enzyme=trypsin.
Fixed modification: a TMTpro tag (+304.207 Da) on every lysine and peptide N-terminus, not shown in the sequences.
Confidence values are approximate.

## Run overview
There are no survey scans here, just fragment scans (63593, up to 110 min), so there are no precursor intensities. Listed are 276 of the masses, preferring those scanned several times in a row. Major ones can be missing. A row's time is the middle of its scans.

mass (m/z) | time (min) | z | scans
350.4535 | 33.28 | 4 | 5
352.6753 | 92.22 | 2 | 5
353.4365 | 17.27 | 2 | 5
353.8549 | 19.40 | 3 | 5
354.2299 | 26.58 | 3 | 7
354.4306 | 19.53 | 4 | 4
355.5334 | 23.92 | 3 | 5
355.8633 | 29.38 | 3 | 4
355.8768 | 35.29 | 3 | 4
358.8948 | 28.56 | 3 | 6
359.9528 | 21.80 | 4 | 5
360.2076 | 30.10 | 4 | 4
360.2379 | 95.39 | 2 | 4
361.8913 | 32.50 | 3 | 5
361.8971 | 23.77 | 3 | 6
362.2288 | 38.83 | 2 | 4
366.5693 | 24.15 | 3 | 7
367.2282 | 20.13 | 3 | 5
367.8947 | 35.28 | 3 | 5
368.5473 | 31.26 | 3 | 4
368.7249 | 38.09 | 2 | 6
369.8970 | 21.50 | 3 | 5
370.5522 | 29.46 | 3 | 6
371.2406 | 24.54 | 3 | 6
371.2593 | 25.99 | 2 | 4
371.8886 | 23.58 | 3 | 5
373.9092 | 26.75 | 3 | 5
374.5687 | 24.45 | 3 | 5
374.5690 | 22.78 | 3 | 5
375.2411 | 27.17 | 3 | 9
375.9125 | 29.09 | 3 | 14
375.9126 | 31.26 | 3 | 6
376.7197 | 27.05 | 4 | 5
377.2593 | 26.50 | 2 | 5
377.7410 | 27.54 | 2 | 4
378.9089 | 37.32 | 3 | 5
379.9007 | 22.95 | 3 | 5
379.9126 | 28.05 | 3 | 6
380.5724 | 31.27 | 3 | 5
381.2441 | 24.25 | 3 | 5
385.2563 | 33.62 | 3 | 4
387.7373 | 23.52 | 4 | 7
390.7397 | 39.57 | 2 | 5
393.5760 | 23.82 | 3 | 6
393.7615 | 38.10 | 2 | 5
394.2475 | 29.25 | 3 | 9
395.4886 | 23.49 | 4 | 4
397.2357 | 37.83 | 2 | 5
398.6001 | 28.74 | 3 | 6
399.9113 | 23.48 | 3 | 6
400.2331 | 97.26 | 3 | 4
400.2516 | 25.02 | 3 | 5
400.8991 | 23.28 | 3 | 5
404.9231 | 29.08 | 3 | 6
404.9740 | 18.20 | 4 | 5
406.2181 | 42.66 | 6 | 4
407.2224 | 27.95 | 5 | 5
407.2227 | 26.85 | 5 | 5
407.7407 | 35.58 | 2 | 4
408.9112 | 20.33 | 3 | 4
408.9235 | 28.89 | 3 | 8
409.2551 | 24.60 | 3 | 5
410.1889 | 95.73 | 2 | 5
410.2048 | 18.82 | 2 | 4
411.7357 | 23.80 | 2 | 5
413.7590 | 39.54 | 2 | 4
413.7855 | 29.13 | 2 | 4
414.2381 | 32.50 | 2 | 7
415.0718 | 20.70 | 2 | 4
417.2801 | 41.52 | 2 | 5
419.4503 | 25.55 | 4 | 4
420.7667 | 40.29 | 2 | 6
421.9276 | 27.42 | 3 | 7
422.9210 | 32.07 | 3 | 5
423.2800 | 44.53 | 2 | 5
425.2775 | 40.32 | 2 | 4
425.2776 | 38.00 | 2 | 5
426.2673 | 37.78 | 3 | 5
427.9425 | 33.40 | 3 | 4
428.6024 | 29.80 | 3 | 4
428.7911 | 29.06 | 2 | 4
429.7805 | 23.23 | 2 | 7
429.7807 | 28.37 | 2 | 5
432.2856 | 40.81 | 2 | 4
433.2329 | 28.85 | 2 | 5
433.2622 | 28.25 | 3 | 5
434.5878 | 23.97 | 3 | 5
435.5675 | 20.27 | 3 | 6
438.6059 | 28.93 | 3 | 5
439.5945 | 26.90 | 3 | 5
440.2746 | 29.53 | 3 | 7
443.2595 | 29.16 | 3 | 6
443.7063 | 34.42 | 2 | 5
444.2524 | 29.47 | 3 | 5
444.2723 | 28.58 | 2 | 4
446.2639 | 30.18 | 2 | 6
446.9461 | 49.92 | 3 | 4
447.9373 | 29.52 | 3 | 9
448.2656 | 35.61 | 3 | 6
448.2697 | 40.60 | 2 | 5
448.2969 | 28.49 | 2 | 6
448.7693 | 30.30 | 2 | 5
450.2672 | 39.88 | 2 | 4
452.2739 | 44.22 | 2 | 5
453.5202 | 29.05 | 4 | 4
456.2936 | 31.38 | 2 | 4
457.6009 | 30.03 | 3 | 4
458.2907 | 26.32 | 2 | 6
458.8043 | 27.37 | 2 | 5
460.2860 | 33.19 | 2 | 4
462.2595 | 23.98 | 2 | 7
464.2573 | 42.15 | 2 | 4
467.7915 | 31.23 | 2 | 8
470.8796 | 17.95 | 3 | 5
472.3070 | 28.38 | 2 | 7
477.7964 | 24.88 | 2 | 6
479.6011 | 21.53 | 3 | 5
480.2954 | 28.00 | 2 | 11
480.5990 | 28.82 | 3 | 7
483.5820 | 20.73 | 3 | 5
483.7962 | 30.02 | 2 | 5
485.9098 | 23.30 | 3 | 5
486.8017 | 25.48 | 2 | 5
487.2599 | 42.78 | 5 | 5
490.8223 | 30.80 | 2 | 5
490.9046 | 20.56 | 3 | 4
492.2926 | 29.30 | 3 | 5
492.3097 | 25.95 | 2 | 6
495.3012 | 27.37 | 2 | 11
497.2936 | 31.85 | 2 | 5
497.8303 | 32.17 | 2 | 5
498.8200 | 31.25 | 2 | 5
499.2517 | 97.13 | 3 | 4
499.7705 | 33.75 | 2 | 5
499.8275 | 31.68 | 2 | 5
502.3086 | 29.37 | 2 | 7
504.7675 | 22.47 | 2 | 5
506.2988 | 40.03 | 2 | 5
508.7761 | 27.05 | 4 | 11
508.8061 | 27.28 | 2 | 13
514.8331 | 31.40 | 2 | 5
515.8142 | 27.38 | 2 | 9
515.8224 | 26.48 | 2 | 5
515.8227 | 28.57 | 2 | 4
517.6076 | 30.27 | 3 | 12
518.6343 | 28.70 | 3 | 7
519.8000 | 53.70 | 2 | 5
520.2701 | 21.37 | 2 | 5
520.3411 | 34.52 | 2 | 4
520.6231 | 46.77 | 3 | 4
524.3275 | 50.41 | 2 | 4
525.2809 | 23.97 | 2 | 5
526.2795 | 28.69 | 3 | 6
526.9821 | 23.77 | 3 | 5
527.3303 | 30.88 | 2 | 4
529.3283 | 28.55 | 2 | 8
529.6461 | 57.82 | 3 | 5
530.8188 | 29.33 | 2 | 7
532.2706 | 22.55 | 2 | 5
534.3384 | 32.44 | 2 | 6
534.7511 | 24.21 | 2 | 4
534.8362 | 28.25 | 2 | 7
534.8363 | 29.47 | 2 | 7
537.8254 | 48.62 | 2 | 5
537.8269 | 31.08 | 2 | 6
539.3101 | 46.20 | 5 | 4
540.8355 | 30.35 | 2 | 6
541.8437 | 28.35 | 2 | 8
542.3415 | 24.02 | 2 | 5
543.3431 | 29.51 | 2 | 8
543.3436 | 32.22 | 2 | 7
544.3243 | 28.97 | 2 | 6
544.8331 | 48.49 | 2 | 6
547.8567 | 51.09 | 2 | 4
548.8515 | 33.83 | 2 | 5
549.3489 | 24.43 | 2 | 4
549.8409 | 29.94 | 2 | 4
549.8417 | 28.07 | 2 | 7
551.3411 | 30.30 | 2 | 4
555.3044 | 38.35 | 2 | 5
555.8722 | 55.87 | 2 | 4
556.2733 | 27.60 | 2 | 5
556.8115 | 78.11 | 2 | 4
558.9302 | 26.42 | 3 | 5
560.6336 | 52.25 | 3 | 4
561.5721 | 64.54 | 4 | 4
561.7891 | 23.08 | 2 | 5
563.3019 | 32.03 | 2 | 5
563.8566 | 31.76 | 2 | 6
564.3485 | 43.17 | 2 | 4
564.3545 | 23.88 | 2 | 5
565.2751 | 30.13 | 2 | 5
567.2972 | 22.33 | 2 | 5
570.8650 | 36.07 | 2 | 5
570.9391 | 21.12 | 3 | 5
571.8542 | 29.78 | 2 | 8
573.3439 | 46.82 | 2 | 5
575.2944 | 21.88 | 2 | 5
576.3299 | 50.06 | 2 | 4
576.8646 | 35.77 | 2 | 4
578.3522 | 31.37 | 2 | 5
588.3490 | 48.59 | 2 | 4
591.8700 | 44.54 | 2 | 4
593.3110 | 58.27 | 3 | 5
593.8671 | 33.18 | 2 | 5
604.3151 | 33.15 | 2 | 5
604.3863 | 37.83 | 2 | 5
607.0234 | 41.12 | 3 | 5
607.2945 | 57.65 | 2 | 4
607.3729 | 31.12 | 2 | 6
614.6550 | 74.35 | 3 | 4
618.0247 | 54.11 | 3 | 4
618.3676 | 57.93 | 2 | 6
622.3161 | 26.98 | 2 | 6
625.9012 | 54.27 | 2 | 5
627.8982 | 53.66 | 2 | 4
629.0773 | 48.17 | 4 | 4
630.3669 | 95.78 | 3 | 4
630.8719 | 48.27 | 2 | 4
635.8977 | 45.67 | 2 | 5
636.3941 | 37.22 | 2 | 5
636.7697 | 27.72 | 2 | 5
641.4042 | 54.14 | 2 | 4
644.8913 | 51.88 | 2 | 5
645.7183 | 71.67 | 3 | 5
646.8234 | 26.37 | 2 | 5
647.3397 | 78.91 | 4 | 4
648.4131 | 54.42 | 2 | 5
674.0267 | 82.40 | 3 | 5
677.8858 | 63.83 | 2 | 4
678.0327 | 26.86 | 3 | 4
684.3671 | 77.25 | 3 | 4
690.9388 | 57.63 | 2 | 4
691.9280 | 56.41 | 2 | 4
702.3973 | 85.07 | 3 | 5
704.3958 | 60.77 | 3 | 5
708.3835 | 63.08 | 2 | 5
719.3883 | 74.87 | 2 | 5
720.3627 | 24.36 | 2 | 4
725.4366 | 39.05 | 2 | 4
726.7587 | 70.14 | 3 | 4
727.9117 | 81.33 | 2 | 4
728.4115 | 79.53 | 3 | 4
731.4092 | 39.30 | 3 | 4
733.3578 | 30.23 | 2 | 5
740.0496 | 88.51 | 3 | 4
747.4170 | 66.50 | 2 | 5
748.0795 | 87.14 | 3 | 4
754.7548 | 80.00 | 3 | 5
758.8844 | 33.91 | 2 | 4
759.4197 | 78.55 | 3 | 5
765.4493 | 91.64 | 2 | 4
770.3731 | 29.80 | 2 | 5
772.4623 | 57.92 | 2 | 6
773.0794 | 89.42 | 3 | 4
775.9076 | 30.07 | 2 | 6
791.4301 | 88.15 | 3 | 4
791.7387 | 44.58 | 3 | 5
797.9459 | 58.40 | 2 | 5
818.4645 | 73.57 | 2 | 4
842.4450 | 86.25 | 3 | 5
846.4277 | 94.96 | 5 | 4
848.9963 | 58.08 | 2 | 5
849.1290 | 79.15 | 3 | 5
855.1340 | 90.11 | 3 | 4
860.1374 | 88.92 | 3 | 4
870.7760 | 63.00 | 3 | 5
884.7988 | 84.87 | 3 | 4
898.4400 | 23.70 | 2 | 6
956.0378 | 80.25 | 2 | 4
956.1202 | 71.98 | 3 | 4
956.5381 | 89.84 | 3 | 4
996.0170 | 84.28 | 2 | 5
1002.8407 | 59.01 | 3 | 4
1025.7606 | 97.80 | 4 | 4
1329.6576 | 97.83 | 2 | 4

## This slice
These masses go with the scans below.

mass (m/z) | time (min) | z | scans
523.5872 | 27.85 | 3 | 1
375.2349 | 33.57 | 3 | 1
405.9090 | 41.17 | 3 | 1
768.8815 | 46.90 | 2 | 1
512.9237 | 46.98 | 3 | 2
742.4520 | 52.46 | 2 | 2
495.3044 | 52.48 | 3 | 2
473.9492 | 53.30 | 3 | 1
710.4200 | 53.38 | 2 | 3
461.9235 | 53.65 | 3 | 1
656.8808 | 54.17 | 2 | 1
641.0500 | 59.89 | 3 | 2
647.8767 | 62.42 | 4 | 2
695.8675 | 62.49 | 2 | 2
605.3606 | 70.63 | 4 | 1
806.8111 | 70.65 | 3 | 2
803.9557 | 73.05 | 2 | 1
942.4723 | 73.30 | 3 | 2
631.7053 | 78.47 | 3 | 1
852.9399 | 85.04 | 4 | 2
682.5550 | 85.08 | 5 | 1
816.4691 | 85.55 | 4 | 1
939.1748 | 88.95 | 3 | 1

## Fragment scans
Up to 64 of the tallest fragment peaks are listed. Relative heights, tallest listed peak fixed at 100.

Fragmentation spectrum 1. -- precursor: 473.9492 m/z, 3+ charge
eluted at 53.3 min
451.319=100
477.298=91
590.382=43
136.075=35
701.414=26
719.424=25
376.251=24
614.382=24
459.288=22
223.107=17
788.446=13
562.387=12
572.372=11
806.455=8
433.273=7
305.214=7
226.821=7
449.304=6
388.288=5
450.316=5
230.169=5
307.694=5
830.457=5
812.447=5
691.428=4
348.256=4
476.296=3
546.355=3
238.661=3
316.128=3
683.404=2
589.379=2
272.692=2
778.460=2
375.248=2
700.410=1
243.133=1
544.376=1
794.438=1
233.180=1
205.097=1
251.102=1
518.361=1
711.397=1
Annotation:
451.32,y1
614.38,y2
307.69,y2++
701.41,y3
830.46,y4
376.25,b1
477.30,b2
590.38,b3
719.42,b4
806.46,b5
683.40,y3-H2O
812.45,y4-H2O
459.29,b2-H2O
572.37,b3-H2O
788.45,b5-H2O
348.26,a1
449.30,a2
562.39,a3
691.43,a4
778.46,a5
223.11,int SY-CO
243.13,int IE
251.10,int SY
136.08,Imm-Y
305.21,tag ion
Proposed peptide: ATIESYK (prob. 98%)

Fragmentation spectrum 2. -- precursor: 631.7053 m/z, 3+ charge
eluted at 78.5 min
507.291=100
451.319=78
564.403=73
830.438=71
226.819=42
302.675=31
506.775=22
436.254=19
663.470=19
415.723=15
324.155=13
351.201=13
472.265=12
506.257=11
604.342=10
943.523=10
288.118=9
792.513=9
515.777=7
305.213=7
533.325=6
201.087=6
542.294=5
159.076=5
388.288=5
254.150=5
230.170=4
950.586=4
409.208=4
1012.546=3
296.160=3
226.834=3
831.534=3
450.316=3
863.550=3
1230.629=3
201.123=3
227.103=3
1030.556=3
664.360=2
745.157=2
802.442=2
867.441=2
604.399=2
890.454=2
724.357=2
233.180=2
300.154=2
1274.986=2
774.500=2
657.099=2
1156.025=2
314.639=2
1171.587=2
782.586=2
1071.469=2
Annotation:
451.32,y1
564.40,y2
663.47,y3
792.51,y4
863.55,y5
950.59,y6
436.25,b1
507.29,b2
604.34,b3
830.44,b5
943.52,b6
1030.56,b7
1230.63,b9
774.50,y4-H2O
1012.55,b7-H2O
802.44,a5
159.08,int SA
201.09,int AE
201.12,int IS
227.10,int PQ[Deamidated]
288.12,int SAE
300.15,int AEV
324.16,int PPQ[Deamidated]
305.21,tag ion
Proposed peptide: MAPPQ[Deamidated]ISAEVLK (prob. 99%)

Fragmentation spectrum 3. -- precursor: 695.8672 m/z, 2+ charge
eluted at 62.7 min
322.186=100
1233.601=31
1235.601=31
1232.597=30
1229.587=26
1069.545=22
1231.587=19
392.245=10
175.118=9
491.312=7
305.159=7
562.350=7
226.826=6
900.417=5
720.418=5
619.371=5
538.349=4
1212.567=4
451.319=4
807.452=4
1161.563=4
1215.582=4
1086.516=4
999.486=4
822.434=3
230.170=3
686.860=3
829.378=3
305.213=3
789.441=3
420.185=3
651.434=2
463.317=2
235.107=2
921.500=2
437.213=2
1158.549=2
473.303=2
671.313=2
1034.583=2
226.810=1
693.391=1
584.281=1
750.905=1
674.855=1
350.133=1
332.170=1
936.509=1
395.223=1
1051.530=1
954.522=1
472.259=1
Annotation:
175.12,y1
322.19,y2
437.21,y3
584.28,y4
671.31,y5
829.38,y7
900.42,y8
999.49,y9
392.25,b1
491.31,b2
562.35,b3
619.37,b4
720.42,b5
807.45,b6
954.52,b7
1069.55,b8
305.16,y2-NH3
420.19,y3-NH3
473.30,b2-H2O
789.44,b6-H2O
936.51,b7-H2O
1051.53,b8-H2O
463.32,a2
686.86,precursor-H2O++
235.11,int SF
350.13,int SFD
305.21,tag ion
Proposed peptide: SVAGTSFDFR (prob. 99%)

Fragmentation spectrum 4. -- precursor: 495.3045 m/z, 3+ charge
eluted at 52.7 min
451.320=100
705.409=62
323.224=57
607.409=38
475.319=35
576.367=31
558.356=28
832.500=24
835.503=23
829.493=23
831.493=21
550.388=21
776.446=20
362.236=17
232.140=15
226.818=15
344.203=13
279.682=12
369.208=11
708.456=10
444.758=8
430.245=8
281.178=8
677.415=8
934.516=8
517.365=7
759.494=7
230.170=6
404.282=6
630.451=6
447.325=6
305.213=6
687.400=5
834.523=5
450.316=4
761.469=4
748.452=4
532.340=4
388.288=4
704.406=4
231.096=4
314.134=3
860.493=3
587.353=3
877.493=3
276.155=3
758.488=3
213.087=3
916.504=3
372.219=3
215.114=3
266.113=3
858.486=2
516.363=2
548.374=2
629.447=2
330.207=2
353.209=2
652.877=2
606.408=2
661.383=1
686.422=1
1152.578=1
Annotation:
451.32,y1
550.39,y2
607.41,y3
708.46,y4
362.24,b1
475.32,b2
576.37,b3
705.41,b4
776.45,b5
877.49,b6
934.52,b7
558.36,b3-H2O
687.40,b4-H2O
916.50,b7-H2O
447.33,a2
548.37,a3
677.42,a4
748.45,a5
213.09,int TE-H2O
231.10,int TE
305.21,tag ion
Proposed peptide: GITEATGVK (prob. 99%)

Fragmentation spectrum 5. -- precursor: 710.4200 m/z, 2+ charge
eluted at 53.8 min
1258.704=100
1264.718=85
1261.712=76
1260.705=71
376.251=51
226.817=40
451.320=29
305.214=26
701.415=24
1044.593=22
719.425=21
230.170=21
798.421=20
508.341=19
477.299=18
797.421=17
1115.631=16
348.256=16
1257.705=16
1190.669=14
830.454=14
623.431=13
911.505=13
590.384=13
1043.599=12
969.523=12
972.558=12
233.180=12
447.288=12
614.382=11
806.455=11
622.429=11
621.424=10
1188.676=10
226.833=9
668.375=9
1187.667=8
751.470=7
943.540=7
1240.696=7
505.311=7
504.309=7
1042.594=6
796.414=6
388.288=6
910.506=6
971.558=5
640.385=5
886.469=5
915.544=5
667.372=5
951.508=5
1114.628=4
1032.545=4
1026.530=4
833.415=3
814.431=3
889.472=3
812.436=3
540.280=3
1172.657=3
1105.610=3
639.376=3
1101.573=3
The same neutral mass as scan 1, at another charge and at about the same time. Recurring here: scan 1's b2, b3, b4, b5, y1, y2, y3 and y4.
Annotation:
451.32,y1
614.38,y2
701.42,y3
830.45,y4
943.54,y5
1044.59,y6
376.25,b1
477.30,b2
590.38,b3
719.43,b4
806.46,b5
969.52,b6
951.51,b6-H2O
348.26,a1
305.21,tag ion
Proposed peptide: ATIESYK (prob. 99%)
Probable co-eluting peptide: AAGYELGK (2+), giving b2 447.29, b3 504.31, y2 508.34, y3 621.42, b4 667.37, b5 796.41

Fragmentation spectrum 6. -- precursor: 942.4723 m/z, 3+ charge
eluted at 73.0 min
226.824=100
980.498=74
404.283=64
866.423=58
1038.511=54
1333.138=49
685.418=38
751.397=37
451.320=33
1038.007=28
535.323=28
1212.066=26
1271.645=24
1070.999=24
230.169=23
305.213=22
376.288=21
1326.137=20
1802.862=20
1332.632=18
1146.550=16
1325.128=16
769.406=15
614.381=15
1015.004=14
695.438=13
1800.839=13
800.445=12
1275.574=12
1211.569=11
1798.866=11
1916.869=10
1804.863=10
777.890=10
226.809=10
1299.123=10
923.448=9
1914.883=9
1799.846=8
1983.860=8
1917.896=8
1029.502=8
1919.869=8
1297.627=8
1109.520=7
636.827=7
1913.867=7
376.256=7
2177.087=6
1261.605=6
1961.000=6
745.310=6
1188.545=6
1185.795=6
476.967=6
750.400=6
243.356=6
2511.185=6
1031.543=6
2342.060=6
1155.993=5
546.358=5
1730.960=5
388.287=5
Annotation:
451.32,y1
614.38,y2
685.42,y3
800.45,y4
1271.65,y9
980.50,y15++
1038.01,y16++
1211.57,y19++
404.28,b1
535.32,b2
751.40,b4
866.42,b5
923.45,b6
1109.52,b7
777.89,b11++
1071.00,b17++
1029.50,y16-NH3++
376.29,a1
305.21,tag ion
1038.51,y16++ iso1
1212.07,y19++ iso1
Proposed peptide: VMTDN[Deamidated]GWFAARPSGTEDAYK (prob. 99%)

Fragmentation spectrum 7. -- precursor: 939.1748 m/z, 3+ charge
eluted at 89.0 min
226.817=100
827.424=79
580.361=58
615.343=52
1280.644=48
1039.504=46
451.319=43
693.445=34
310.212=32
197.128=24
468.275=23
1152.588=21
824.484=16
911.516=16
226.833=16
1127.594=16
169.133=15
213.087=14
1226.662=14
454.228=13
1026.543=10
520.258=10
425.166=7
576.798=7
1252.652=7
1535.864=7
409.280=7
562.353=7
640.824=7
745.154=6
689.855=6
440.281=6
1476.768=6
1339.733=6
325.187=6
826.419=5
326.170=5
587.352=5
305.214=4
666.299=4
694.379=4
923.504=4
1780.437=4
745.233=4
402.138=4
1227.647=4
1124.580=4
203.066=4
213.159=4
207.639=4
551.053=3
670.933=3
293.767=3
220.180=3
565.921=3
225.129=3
Annotation:
451.32,y1
580.36,y2
693.45,y3
824.48,y4
911.52,y5
1026.54,y6
1127.59,y7
1226.66,y8
1339.73,y9
1535.86,y11
468.28,b1
615.34,b2
827.42,b4
1039.50,b6
1152.59,b7
1280.64,b8
1476.77,b10
562.35,y2-H2O
440.28,a1
587.35,a2
1252.65,a8
169.13,int PV-CO
197.13,int PV
203.07,int DS
213.09,int PD
213.16,int VI
310.21,int PVI
325.19,int QPV
326.17,int PDL
409.28,int PVIV
425.17,int PDPD
454.23,int PDLQ
305.21,tag ion
Proposed peptide: YFPDPDLQPVIVTDSMIEK (prob. 99%)

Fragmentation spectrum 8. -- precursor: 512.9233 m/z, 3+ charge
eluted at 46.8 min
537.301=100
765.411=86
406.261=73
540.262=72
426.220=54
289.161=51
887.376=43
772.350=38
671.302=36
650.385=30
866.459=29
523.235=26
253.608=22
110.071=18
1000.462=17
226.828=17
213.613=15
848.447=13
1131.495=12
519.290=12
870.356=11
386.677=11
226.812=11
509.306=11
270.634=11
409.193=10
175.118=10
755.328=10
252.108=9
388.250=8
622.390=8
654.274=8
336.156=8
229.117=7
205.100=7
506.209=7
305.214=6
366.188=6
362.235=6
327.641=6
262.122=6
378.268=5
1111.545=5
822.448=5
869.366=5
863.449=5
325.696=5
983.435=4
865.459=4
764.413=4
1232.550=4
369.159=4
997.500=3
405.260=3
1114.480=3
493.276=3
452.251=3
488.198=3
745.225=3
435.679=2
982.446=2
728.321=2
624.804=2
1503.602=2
Annotation:
175.12,y1
289.16,y3
426.22,y4
213.61,y4++
540.26,y5
270.63,y5++
671.30,y6
336.16,y6++
772.35,y7
386.68,y7++
887.38,y8
1000.46,y9
1131.50,y10
406.26,b1
537.30,b2
650.39,b3
765.41,b4
866.46,b5
997.50,b6
1111.55,b7
624.80,b8++
409.19,y4-NH3
205.10,y4-NH3++
523.24,y5-NH3
262.12,y5-NH3++
654.27,y6-NH3
327.64,y6-NH3++
755.33,y7-NH3
869.37,y8-H2O
870.36,y8-NH3
435.68,y8-NH3++
982.45,y9-H2O
983.44,y9-NH3
1114.48,y10-NH3
519.29,b2-H2O
848.45,b5-H2O
378.27,a1
509.31,a2
622.39,a3
229.12,int LD
252.11,int NH
110.07,Imm-H
305.21,tag ion
Proposed peptide: TMLDTMNHGGR (prob. 99%)

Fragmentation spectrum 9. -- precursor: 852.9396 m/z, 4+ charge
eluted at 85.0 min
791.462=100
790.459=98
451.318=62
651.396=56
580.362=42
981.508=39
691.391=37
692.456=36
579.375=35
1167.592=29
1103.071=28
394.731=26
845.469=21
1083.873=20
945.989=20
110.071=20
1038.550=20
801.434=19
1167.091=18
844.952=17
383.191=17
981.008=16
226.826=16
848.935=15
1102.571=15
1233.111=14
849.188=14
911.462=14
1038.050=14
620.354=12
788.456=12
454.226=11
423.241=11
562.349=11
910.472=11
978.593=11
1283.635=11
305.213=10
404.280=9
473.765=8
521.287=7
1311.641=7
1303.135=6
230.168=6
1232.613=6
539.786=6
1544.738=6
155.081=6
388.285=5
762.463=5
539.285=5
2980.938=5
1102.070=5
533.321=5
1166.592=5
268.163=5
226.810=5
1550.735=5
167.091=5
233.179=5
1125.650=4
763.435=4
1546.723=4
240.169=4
Annotation:
451.32,y1
580.36,y2
651.40,y3
788.46,y4
394.73,y4++
845.47,y5
423.24,y5++
473.77,y6++
539.29,y7++
404.28,b1
533.32,b2
763.44,b4
981.01,b15++
1102.07,b17++
1166.59,b18++
562.35,y2-H2O
110.07,Imm-H
305.21,tag ion
539.79,y7++ iso1
Proposed peptide: VEMVQIVRPEDSMAALEEMTGHAEK (prob. 99%)
Probable co-eluting peptide: SEVAVPGIDASTFDGIIQK (3+), giving b2 521.29, y2 579.38, b3 620.35, b4 691.39, y3 692.46, b5 790.46

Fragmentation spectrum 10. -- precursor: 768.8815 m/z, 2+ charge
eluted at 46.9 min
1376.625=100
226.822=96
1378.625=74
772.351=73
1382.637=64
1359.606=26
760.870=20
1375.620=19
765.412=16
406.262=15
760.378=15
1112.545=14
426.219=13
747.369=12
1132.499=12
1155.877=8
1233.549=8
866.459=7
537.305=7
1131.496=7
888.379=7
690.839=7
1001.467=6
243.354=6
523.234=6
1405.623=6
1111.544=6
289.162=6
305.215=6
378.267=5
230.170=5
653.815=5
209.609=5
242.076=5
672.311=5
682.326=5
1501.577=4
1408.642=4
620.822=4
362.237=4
Same neutral mass as scan 8, in a different charge state and at about the same time. The peaks in common include that scan's b2, b4, b5, b7, y3, y4, y7 and y10.
Annotation:
289.16,y3
426.22,y4
772.35,y7
1131.50,y10
406.26,b1
537.31,b2
765.41,b4
866.46,b5
1111.54,b7
523.23,y5-NH3
378.27,a1
305.22,tag ion
Proposed peptide: TMLDTMNHGGR (prob. 99%)

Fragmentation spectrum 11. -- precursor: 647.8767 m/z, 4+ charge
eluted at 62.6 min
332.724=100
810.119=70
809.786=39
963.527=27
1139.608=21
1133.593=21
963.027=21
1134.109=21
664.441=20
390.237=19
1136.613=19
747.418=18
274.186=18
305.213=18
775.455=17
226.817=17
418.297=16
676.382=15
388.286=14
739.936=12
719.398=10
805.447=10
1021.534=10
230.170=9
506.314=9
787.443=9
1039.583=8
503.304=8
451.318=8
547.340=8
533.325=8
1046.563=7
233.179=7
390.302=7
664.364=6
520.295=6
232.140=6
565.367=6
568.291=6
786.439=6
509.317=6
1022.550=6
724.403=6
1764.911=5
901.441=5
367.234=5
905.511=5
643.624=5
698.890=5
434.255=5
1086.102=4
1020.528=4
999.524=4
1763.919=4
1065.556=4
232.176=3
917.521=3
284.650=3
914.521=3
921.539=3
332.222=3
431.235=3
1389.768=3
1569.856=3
Annotation:
451.32,y1
664.44,y3
332.72,y3++
418.30,b1
547.34,b2
676.38,b3
747.42,b4
917.52,b6
1046.56,b7
739.94,b8++
775.46,b9++
905.51,b11++
390.30,a1
305.21,tag ion
Proposed peptide: IEEALGEKAPYNGRK at M+1 (prob. 90%)
Probable co-eluting peptide: EVMADNKYEFWHQQR (4+), giving y3 431.24, b2 533.33, y4 568.29, b3 664.36, y6 901.44

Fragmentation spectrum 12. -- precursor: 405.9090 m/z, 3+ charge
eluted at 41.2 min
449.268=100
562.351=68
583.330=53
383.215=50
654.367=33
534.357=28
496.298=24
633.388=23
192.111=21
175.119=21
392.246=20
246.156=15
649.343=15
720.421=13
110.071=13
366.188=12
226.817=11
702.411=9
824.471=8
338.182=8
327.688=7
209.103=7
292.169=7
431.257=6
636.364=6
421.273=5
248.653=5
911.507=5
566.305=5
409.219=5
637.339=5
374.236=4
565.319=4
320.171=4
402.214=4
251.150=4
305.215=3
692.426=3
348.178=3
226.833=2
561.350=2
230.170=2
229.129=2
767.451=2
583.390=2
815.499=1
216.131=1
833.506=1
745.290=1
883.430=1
Annotation:
175.12,y1
246.16,y2
383.22,y3
192.11,y3++
496.30,y4
248.65,y4++
583.33,y5
292.17,y5++
654.37,y6
327.69,y6++
767.45,y7
824.47,y8
392.25,b1
449.27,b2
562.35,b3
633.39,b4
720.42,b5
833.51,b6
229.13,y2-NH3
366.19,y3-NH3
565.32,y5-H2O
566.31,y5-NH3
637.34,y6-NH3
431.26,b2-H2O
702.41,b5-H2O
815.50,b6-H2O
421.27,a2
534.36,a3
692.43,a5
209.10,int HA
251.15,int LH
320.17,int SLH-H2O
338.18,int SLH
409.22,int ASLH
110.07,Imm-H
305.22,tag ion
Proposed peptide: SGLASLHAR (prob. 99%)

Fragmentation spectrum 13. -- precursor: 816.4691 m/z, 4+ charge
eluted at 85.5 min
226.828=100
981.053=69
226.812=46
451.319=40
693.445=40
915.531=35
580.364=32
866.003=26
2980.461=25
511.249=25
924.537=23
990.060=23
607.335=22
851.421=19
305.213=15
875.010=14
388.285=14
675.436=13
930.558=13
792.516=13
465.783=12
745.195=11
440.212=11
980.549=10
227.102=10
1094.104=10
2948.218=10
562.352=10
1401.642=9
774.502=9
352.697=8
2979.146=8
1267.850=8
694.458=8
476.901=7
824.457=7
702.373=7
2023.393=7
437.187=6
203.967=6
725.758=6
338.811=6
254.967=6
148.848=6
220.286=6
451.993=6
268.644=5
Annotation: no ion series assigned
Proposed peptide: unassigned

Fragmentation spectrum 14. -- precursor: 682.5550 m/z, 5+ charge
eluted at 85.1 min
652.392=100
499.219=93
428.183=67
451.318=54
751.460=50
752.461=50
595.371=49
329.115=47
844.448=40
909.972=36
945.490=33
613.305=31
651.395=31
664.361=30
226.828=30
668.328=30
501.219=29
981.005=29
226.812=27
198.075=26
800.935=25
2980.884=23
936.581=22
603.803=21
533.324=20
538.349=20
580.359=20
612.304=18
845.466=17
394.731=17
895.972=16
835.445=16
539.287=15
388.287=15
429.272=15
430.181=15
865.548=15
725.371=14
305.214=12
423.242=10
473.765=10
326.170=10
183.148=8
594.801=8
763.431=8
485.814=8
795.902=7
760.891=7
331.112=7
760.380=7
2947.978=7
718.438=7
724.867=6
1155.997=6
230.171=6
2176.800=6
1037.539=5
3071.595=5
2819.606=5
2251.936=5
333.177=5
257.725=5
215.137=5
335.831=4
Same neutral mass as scan 9, at another charge and at about the same time. Shared peaks include scan 9's y1, y2, y3, y4++, y5, y5++, y6++ and y7++.
Annotation:
451.32,y1
580.36,y2
651.40,y3
394.73,y4++
845.47,y5
423.24,y5++
473.77,y6++
539.29,y7++
603.80,y8++
668.33,y9++
724.87,y10++
760.38,y11++
795.90,y12++
533.32,b2
664.36,b3
763.43,b4
800.94,b11++
844.45,b12++
909.97,b13++
945.49,b14++
981.01,b15++
1037.54,b16++
594.80,y8-H2O++
835.45,b12-H2O++
305.21,tag ion
Proposed peptide: VEMVQIVRPEDSMAALEEMTGHAEK (prob. 99%)

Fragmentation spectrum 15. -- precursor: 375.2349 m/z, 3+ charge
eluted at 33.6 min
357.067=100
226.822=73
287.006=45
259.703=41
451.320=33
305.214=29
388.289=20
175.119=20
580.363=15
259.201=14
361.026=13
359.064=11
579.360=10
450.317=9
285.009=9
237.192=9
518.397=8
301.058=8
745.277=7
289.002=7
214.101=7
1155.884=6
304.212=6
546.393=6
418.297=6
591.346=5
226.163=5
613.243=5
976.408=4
Annotation: no ion series assigned
Proposed peptide: no reliable match

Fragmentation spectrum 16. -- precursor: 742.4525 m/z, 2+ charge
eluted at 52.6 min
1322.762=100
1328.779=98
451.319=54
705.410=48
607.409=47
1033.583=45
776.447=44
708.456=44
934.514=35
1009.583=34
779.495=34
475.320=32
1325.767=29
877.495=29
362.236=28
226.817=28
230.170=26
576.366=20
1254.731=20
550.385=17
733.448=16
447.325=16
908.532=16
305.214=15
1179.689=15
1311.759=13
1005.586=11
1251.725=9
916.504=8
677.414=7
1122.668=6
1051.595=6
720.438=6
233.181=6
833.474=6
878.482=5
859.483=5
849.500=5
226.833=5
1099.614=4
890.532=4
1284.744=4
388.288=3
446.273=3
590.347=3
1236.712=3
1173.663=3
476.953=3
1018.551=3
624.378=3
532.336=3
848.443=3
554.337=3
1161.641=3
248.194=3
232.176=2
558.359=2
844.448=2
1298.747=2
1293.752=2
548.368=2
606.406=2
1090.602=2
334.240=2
Same neutral mass as scan 4, in a different charge state and at about the same time. The peaks in common include that scan's b4, b5, b6, b7, y1, y2, y3 and y4.
Annotation:
451.32,y1
550.39,y2
607.41,y3
708.46,y4
779.50,y5
908.53,y6
1009.58,y7
1122.67,y8
362.24,b1
475.32,b2
576.37,b3
705.41,b4
776.45,b5
877.50,b6
934.51,b7
1033.58,b8
890.53,y6-H2O
558.36,b3-H2O
859.48,b6-H2O
916.50,b7-H2O
334.24,a1
447.33,a2
548.37,a3
677.41,a4
849.50,a6
1005.59,a8
733.45,precursor-H2O++
305.21,tag ion
Proposed peptide: GITEATGVK (prob. 99%)

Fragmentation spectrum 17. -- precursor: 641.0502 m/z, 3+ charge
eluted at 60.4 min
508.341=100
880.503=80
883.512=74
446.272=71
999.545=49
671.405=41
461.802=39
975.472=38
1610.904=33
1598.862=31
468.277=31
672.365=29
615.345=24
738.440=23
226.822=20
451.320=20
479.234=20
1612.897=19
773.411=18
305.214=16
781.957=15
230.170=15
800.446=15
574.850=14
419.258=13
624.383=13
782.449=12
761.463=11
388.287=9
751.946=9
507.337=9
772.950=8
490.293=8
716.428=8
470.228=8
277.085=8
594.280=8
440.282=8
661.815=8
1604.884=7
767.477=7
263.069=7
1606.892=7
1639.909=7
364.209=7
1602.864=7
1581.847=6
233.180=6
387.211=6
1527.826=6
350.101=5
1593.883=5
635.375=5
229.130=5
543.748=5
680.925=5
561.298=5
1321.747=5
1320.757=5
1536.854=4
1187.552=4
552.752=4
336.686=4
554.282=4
Annotation:
446.27,y4
561.30,y5
999.55,y9
716.43,y10++
751.95,y11++
419.26,b1
490.29,b2
461.80,b3++
574.85,b5++
624.38,b6++
680.93,b7++
738.44,b8++
781.96,b9++
229.13,y2-NH3
772.95,b9-H2O++
635.38,precursor-NH3+++
554.28,int PEVLD
305.21,tag ion
Proposed peptide: NAKPEVLDSIAR (prob. 99%)
Probable co-eluting peptide: YFGTSDM[Oxidation]EYGK (3+), giving y1 451.32, y2 508.34, b2 615.35, y3 671.41, b3 672.37, b4 773.41, y4 800.45, b6 975.47

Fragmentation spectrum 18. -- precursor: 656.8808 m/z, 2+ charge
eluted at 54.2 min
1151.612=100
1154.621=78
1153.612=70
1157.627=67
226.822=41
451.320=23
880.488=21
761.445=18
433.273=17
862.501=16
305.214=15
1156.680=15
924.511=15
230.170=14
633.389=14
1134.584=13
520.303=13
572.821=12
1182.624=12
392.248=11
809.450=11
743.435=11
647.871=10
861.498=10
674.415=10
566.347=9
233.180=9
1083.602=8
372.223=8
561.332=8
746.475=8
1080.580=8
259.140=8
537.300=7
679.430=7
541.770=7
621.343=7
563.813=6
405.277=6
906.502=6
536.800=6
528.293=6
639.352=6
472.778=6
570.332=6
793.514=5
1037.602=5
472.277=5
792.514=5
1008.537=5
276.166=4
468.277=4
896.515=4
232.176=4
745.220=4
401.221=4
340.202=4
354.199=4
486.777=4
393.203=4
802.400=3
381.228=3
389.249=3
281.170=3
Annotation:
276.17,y2
389.25,y3
639.35,y5
809.45,y7
880.49,y8
433.27,b1
561.33,b3
674.42,b4
761.45,b5
924.51,b6
1037.60,b7
259.14,y2-NH3
372.22,y3-NH3
743.44,b5-H2O
906.50,b6-H2O
405.28,a1
896.52,a6
647.87,precursor-H2O++
305.21,tag ion
Proposed peptide: QAGLSYITR (prob. 99%)

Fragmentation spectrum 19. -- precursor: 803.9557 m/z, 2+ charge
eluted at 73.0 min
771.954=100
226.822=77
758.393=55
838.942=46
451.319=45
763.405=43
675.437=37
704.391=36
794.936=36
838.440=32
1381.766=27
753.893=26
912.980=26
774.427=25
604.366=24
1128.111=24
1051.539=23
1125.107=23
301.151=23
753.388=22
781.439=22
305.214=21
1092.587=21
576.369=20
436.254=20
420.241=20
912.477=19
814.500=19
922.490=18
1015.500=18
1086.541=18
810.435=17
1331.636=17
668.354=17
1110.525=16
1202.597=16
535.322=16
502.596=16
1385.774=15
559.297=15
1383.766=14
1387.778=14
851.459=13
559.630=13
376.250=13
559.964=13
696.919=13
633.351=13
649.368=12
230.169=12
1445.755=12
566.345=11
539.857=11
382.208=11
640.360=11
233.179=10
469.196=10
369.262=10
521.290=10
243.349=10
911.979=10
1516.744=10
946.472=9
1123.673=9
Annotation:
451.32,y1
566.35,y2
420.24,b1
521.29,b2
668.35,b3
781.44,b4
1092.59,b7-CH4SO
640.36,a3
771.95,precursor-CH4SO++
305.21,tag ion
Proposed peptide: DTFLM[Oxidation]IDK (prob. 90%)

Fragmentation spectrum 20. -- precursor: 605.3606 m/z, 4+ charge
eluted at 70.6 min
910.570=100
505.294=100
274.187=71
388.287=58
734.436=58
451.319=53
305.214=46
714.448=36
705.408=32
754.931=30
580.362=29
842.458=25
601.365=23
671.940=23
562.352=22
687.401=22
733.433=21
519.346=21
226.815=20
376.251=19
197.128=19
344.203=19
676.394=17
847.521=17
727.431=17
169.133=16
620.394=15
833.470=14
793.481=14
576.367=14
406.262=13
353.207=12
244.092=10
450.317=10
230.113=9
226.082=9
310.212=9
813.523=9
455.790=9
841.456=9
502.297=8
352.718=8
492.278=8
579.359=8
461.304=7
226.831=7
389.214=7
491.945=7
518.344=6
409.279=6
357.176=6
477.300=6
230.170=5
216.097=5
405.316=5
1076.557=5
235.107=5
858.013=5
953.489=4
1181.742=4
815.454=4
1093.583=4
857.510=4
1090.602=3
Annotation:
274.19,y2
389.21,y3
502.30,y4
601.37,y5
714.45,y6
813.52,y7
910.57,y8
455.79,y8++
671.94,y9++
793.48,y11++
857.51,y12++
376.25,b1
505.29,b2
705.41,b4
833.47,b5
1076.56,b7
754.93,b8++
687.40,b4-H2O
815.45,b5-H2O
477.30,a2
576.37,a3
169.13,int PV-CO
197.13,int PV
216.10,int NE-CO
226.08,int NE-H2O
230.11,int TQ
244.09,int NE
310.21,int PVI
409.28,int PVIV
562.35,int EK
676.39,int NEK
305.21,tag ion
858.01,y12++ iso1
Proposed peptide: AEVTQNEKPVIVLDVR (prob. 99%)

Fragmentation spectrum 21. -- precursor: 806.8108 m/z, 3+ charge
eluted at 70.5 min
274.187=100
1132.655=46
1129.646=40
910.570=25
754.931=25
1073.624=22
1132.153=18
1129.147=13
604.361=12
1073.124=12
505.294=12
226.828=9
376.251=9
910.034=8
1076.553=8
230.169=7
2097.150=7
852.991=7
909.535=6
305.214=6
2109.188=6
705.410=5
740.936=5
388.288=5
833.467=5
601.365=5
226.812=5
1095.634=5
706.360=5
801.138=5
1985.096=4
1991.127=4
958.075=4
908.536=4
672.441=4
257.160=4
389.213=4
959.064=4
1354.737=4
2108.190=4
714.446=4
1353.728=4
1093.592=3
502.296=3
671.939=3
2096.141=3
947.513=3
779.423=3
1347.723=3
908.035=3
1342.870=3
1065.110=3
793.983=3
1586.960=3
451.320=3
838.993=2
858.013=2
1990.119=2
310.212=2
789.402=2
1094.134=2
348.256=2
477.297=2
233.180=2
Same neutral mass as scan 20, in a different charge state and at about the same time. The peaks in common include that scan's b8++, y2, y3, y4, y5, y6, y8 and y9++.
Annotation:
274.19,y2
389.21,y3
502.30,y4
601.37,y5
714.45,y6
910.57,y8
1342.87,y9
671.94,y9++
908.04,y13++
376.25,b1
505.29,b2
604.36,b3
705.41,b4
833.47,b5
947.51,b6
1076.55,b7
754.93,b8++
852.99,b10++
909.54,b11++
959.06,b12++
1073.12,b14++
257.16,y2-NH3
348.26,a1
477.30,a2
801.14,precursor-NH3+++
310.21,int PVI
305.21,tag ion
672.44,y9++ iso1
908.54,y13++ iso1
910.03,b11++ iso1
1073.62,b14++ iso1
Proposed peptide: AEVTQNEKPVIVLDVR (prob. 99%)

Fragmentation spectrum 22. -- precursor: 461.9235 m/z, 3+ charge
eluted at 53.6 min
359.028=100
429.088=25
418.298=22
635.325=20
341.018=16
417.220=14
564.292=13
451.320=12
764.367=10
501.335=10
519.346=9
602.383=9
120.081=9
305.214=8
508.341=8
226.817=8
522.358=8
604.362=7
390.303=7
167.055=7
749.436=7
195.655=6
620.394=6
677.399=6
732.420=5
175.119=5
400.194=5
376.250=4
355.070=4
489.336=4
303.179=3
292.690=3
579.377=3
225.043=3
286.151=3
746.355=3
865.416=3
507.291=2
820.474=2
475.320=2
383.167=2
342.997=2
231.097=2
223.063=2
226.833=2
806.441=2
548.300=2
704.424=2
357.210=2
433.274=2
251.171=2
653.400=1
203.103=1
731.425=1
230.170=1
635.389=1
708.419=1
Annotation:
175.12,y1
303.18,y2
417.22,y3
564.29,y4
635.33,y5
764.37,y6
865.42,y7
418.30,b1
519.35,b2
620.39,b3
749.44,b4
820.47,b5
286.15,y2-NH3
400.19,y3-NH3
746.36,y6-H2O
501.34,b2-H2O
602.38,b3-H2O
731.43,b4-H2O
390.30,a1
120.08,Imm-F
305.21,tag ion
Proposed peptide: ITTEAFNQR (prob. 99%)

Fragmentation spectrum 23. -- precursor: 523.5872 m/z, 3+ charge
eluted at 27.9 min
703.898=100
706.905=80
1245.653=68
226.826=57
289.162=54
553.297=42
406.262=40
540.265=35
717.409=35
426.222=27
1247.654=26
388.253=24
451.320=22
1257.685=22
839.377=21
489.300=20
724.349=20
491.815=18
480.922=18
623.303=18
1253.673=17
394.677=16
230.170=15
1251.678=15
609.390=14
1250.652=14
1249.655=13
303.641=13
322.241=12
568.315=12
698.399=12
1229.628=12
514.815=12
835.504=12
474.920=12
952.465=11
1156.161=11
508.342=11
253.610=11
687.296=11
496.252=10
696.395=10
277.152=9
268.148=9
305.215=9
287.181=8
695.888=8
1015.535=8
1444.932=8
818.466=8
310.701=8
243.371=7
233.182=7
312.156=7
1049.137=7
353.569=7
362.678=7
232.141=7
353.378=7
Against scan 10, this peptide measures about 31.99 Da heavier. The peaks in common include scan 10's b1, y3 and y4.
Annotation:
232.14,y2
289.16,y3
426.22,y4
540.27,y5
687.30,y6
394.68,y7++
406.26,b1
553.30,b2
623.30,y6-CH4SO
724.35,y7-CH4SO
362.68,y7-CH4SO++
839.38,y8-CH4SO
952.47,y9-CH4SO
489.30,b2-CH4SO
717.41,b4-CH4SO
305.22,tag ion
Proposed peptide: TM[Oxidation]LDTM[Oxidation]NHGGR (prob. 99%)

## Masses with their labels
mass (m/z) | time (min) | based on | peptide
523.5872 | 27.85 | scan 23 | TM[Oxidation]LDTM[Oxidation]NHGGR
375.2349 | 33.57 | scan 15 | no label
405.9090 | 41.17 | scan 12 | SGLASLHAR
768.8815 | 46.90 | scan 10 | TMLDTMNHGGR
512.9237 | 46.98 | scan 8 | TMLDTMNHGGR
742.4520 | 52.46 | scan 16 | GITEATGVK
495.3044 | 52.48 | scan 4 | GITEATGVK
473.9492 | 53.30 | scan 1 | ATIESYK
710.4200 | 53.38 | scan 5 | ATIESYK
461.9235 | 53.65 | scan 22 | ITTEAFNQR
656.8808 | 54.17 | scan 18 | QAGLSYITR
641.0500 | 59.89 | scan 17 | NAKPEVLDSIAR
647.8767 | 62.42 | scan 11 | IEEALGEKAPYNGRK at M+1
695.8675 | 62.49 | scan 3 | SVAGTSFDFR
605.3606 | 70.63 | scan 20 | AEVTQNEKPVIVLDVR
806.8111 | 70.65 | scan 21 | AEVTQNEKPVIVLDVR
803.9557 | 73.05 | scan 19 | DTFLM[Oxidation]IDK
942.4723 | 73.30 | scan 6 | VMTDN[Deamidated]GWFAARPSGTEDAYK
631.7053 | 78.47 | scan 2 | MAPPQ[Deamidated]ISAEVLK
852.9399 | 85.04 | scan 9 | VEMVQIVRPEDSMAALEEMTGHAEK
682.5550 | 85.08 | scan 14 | VEMVQIVRPEDSMAALEEMTGHAEK
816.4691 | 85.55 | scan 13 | no label
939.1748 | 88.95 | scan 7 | YFPDPDLQPVIVTDSMIEK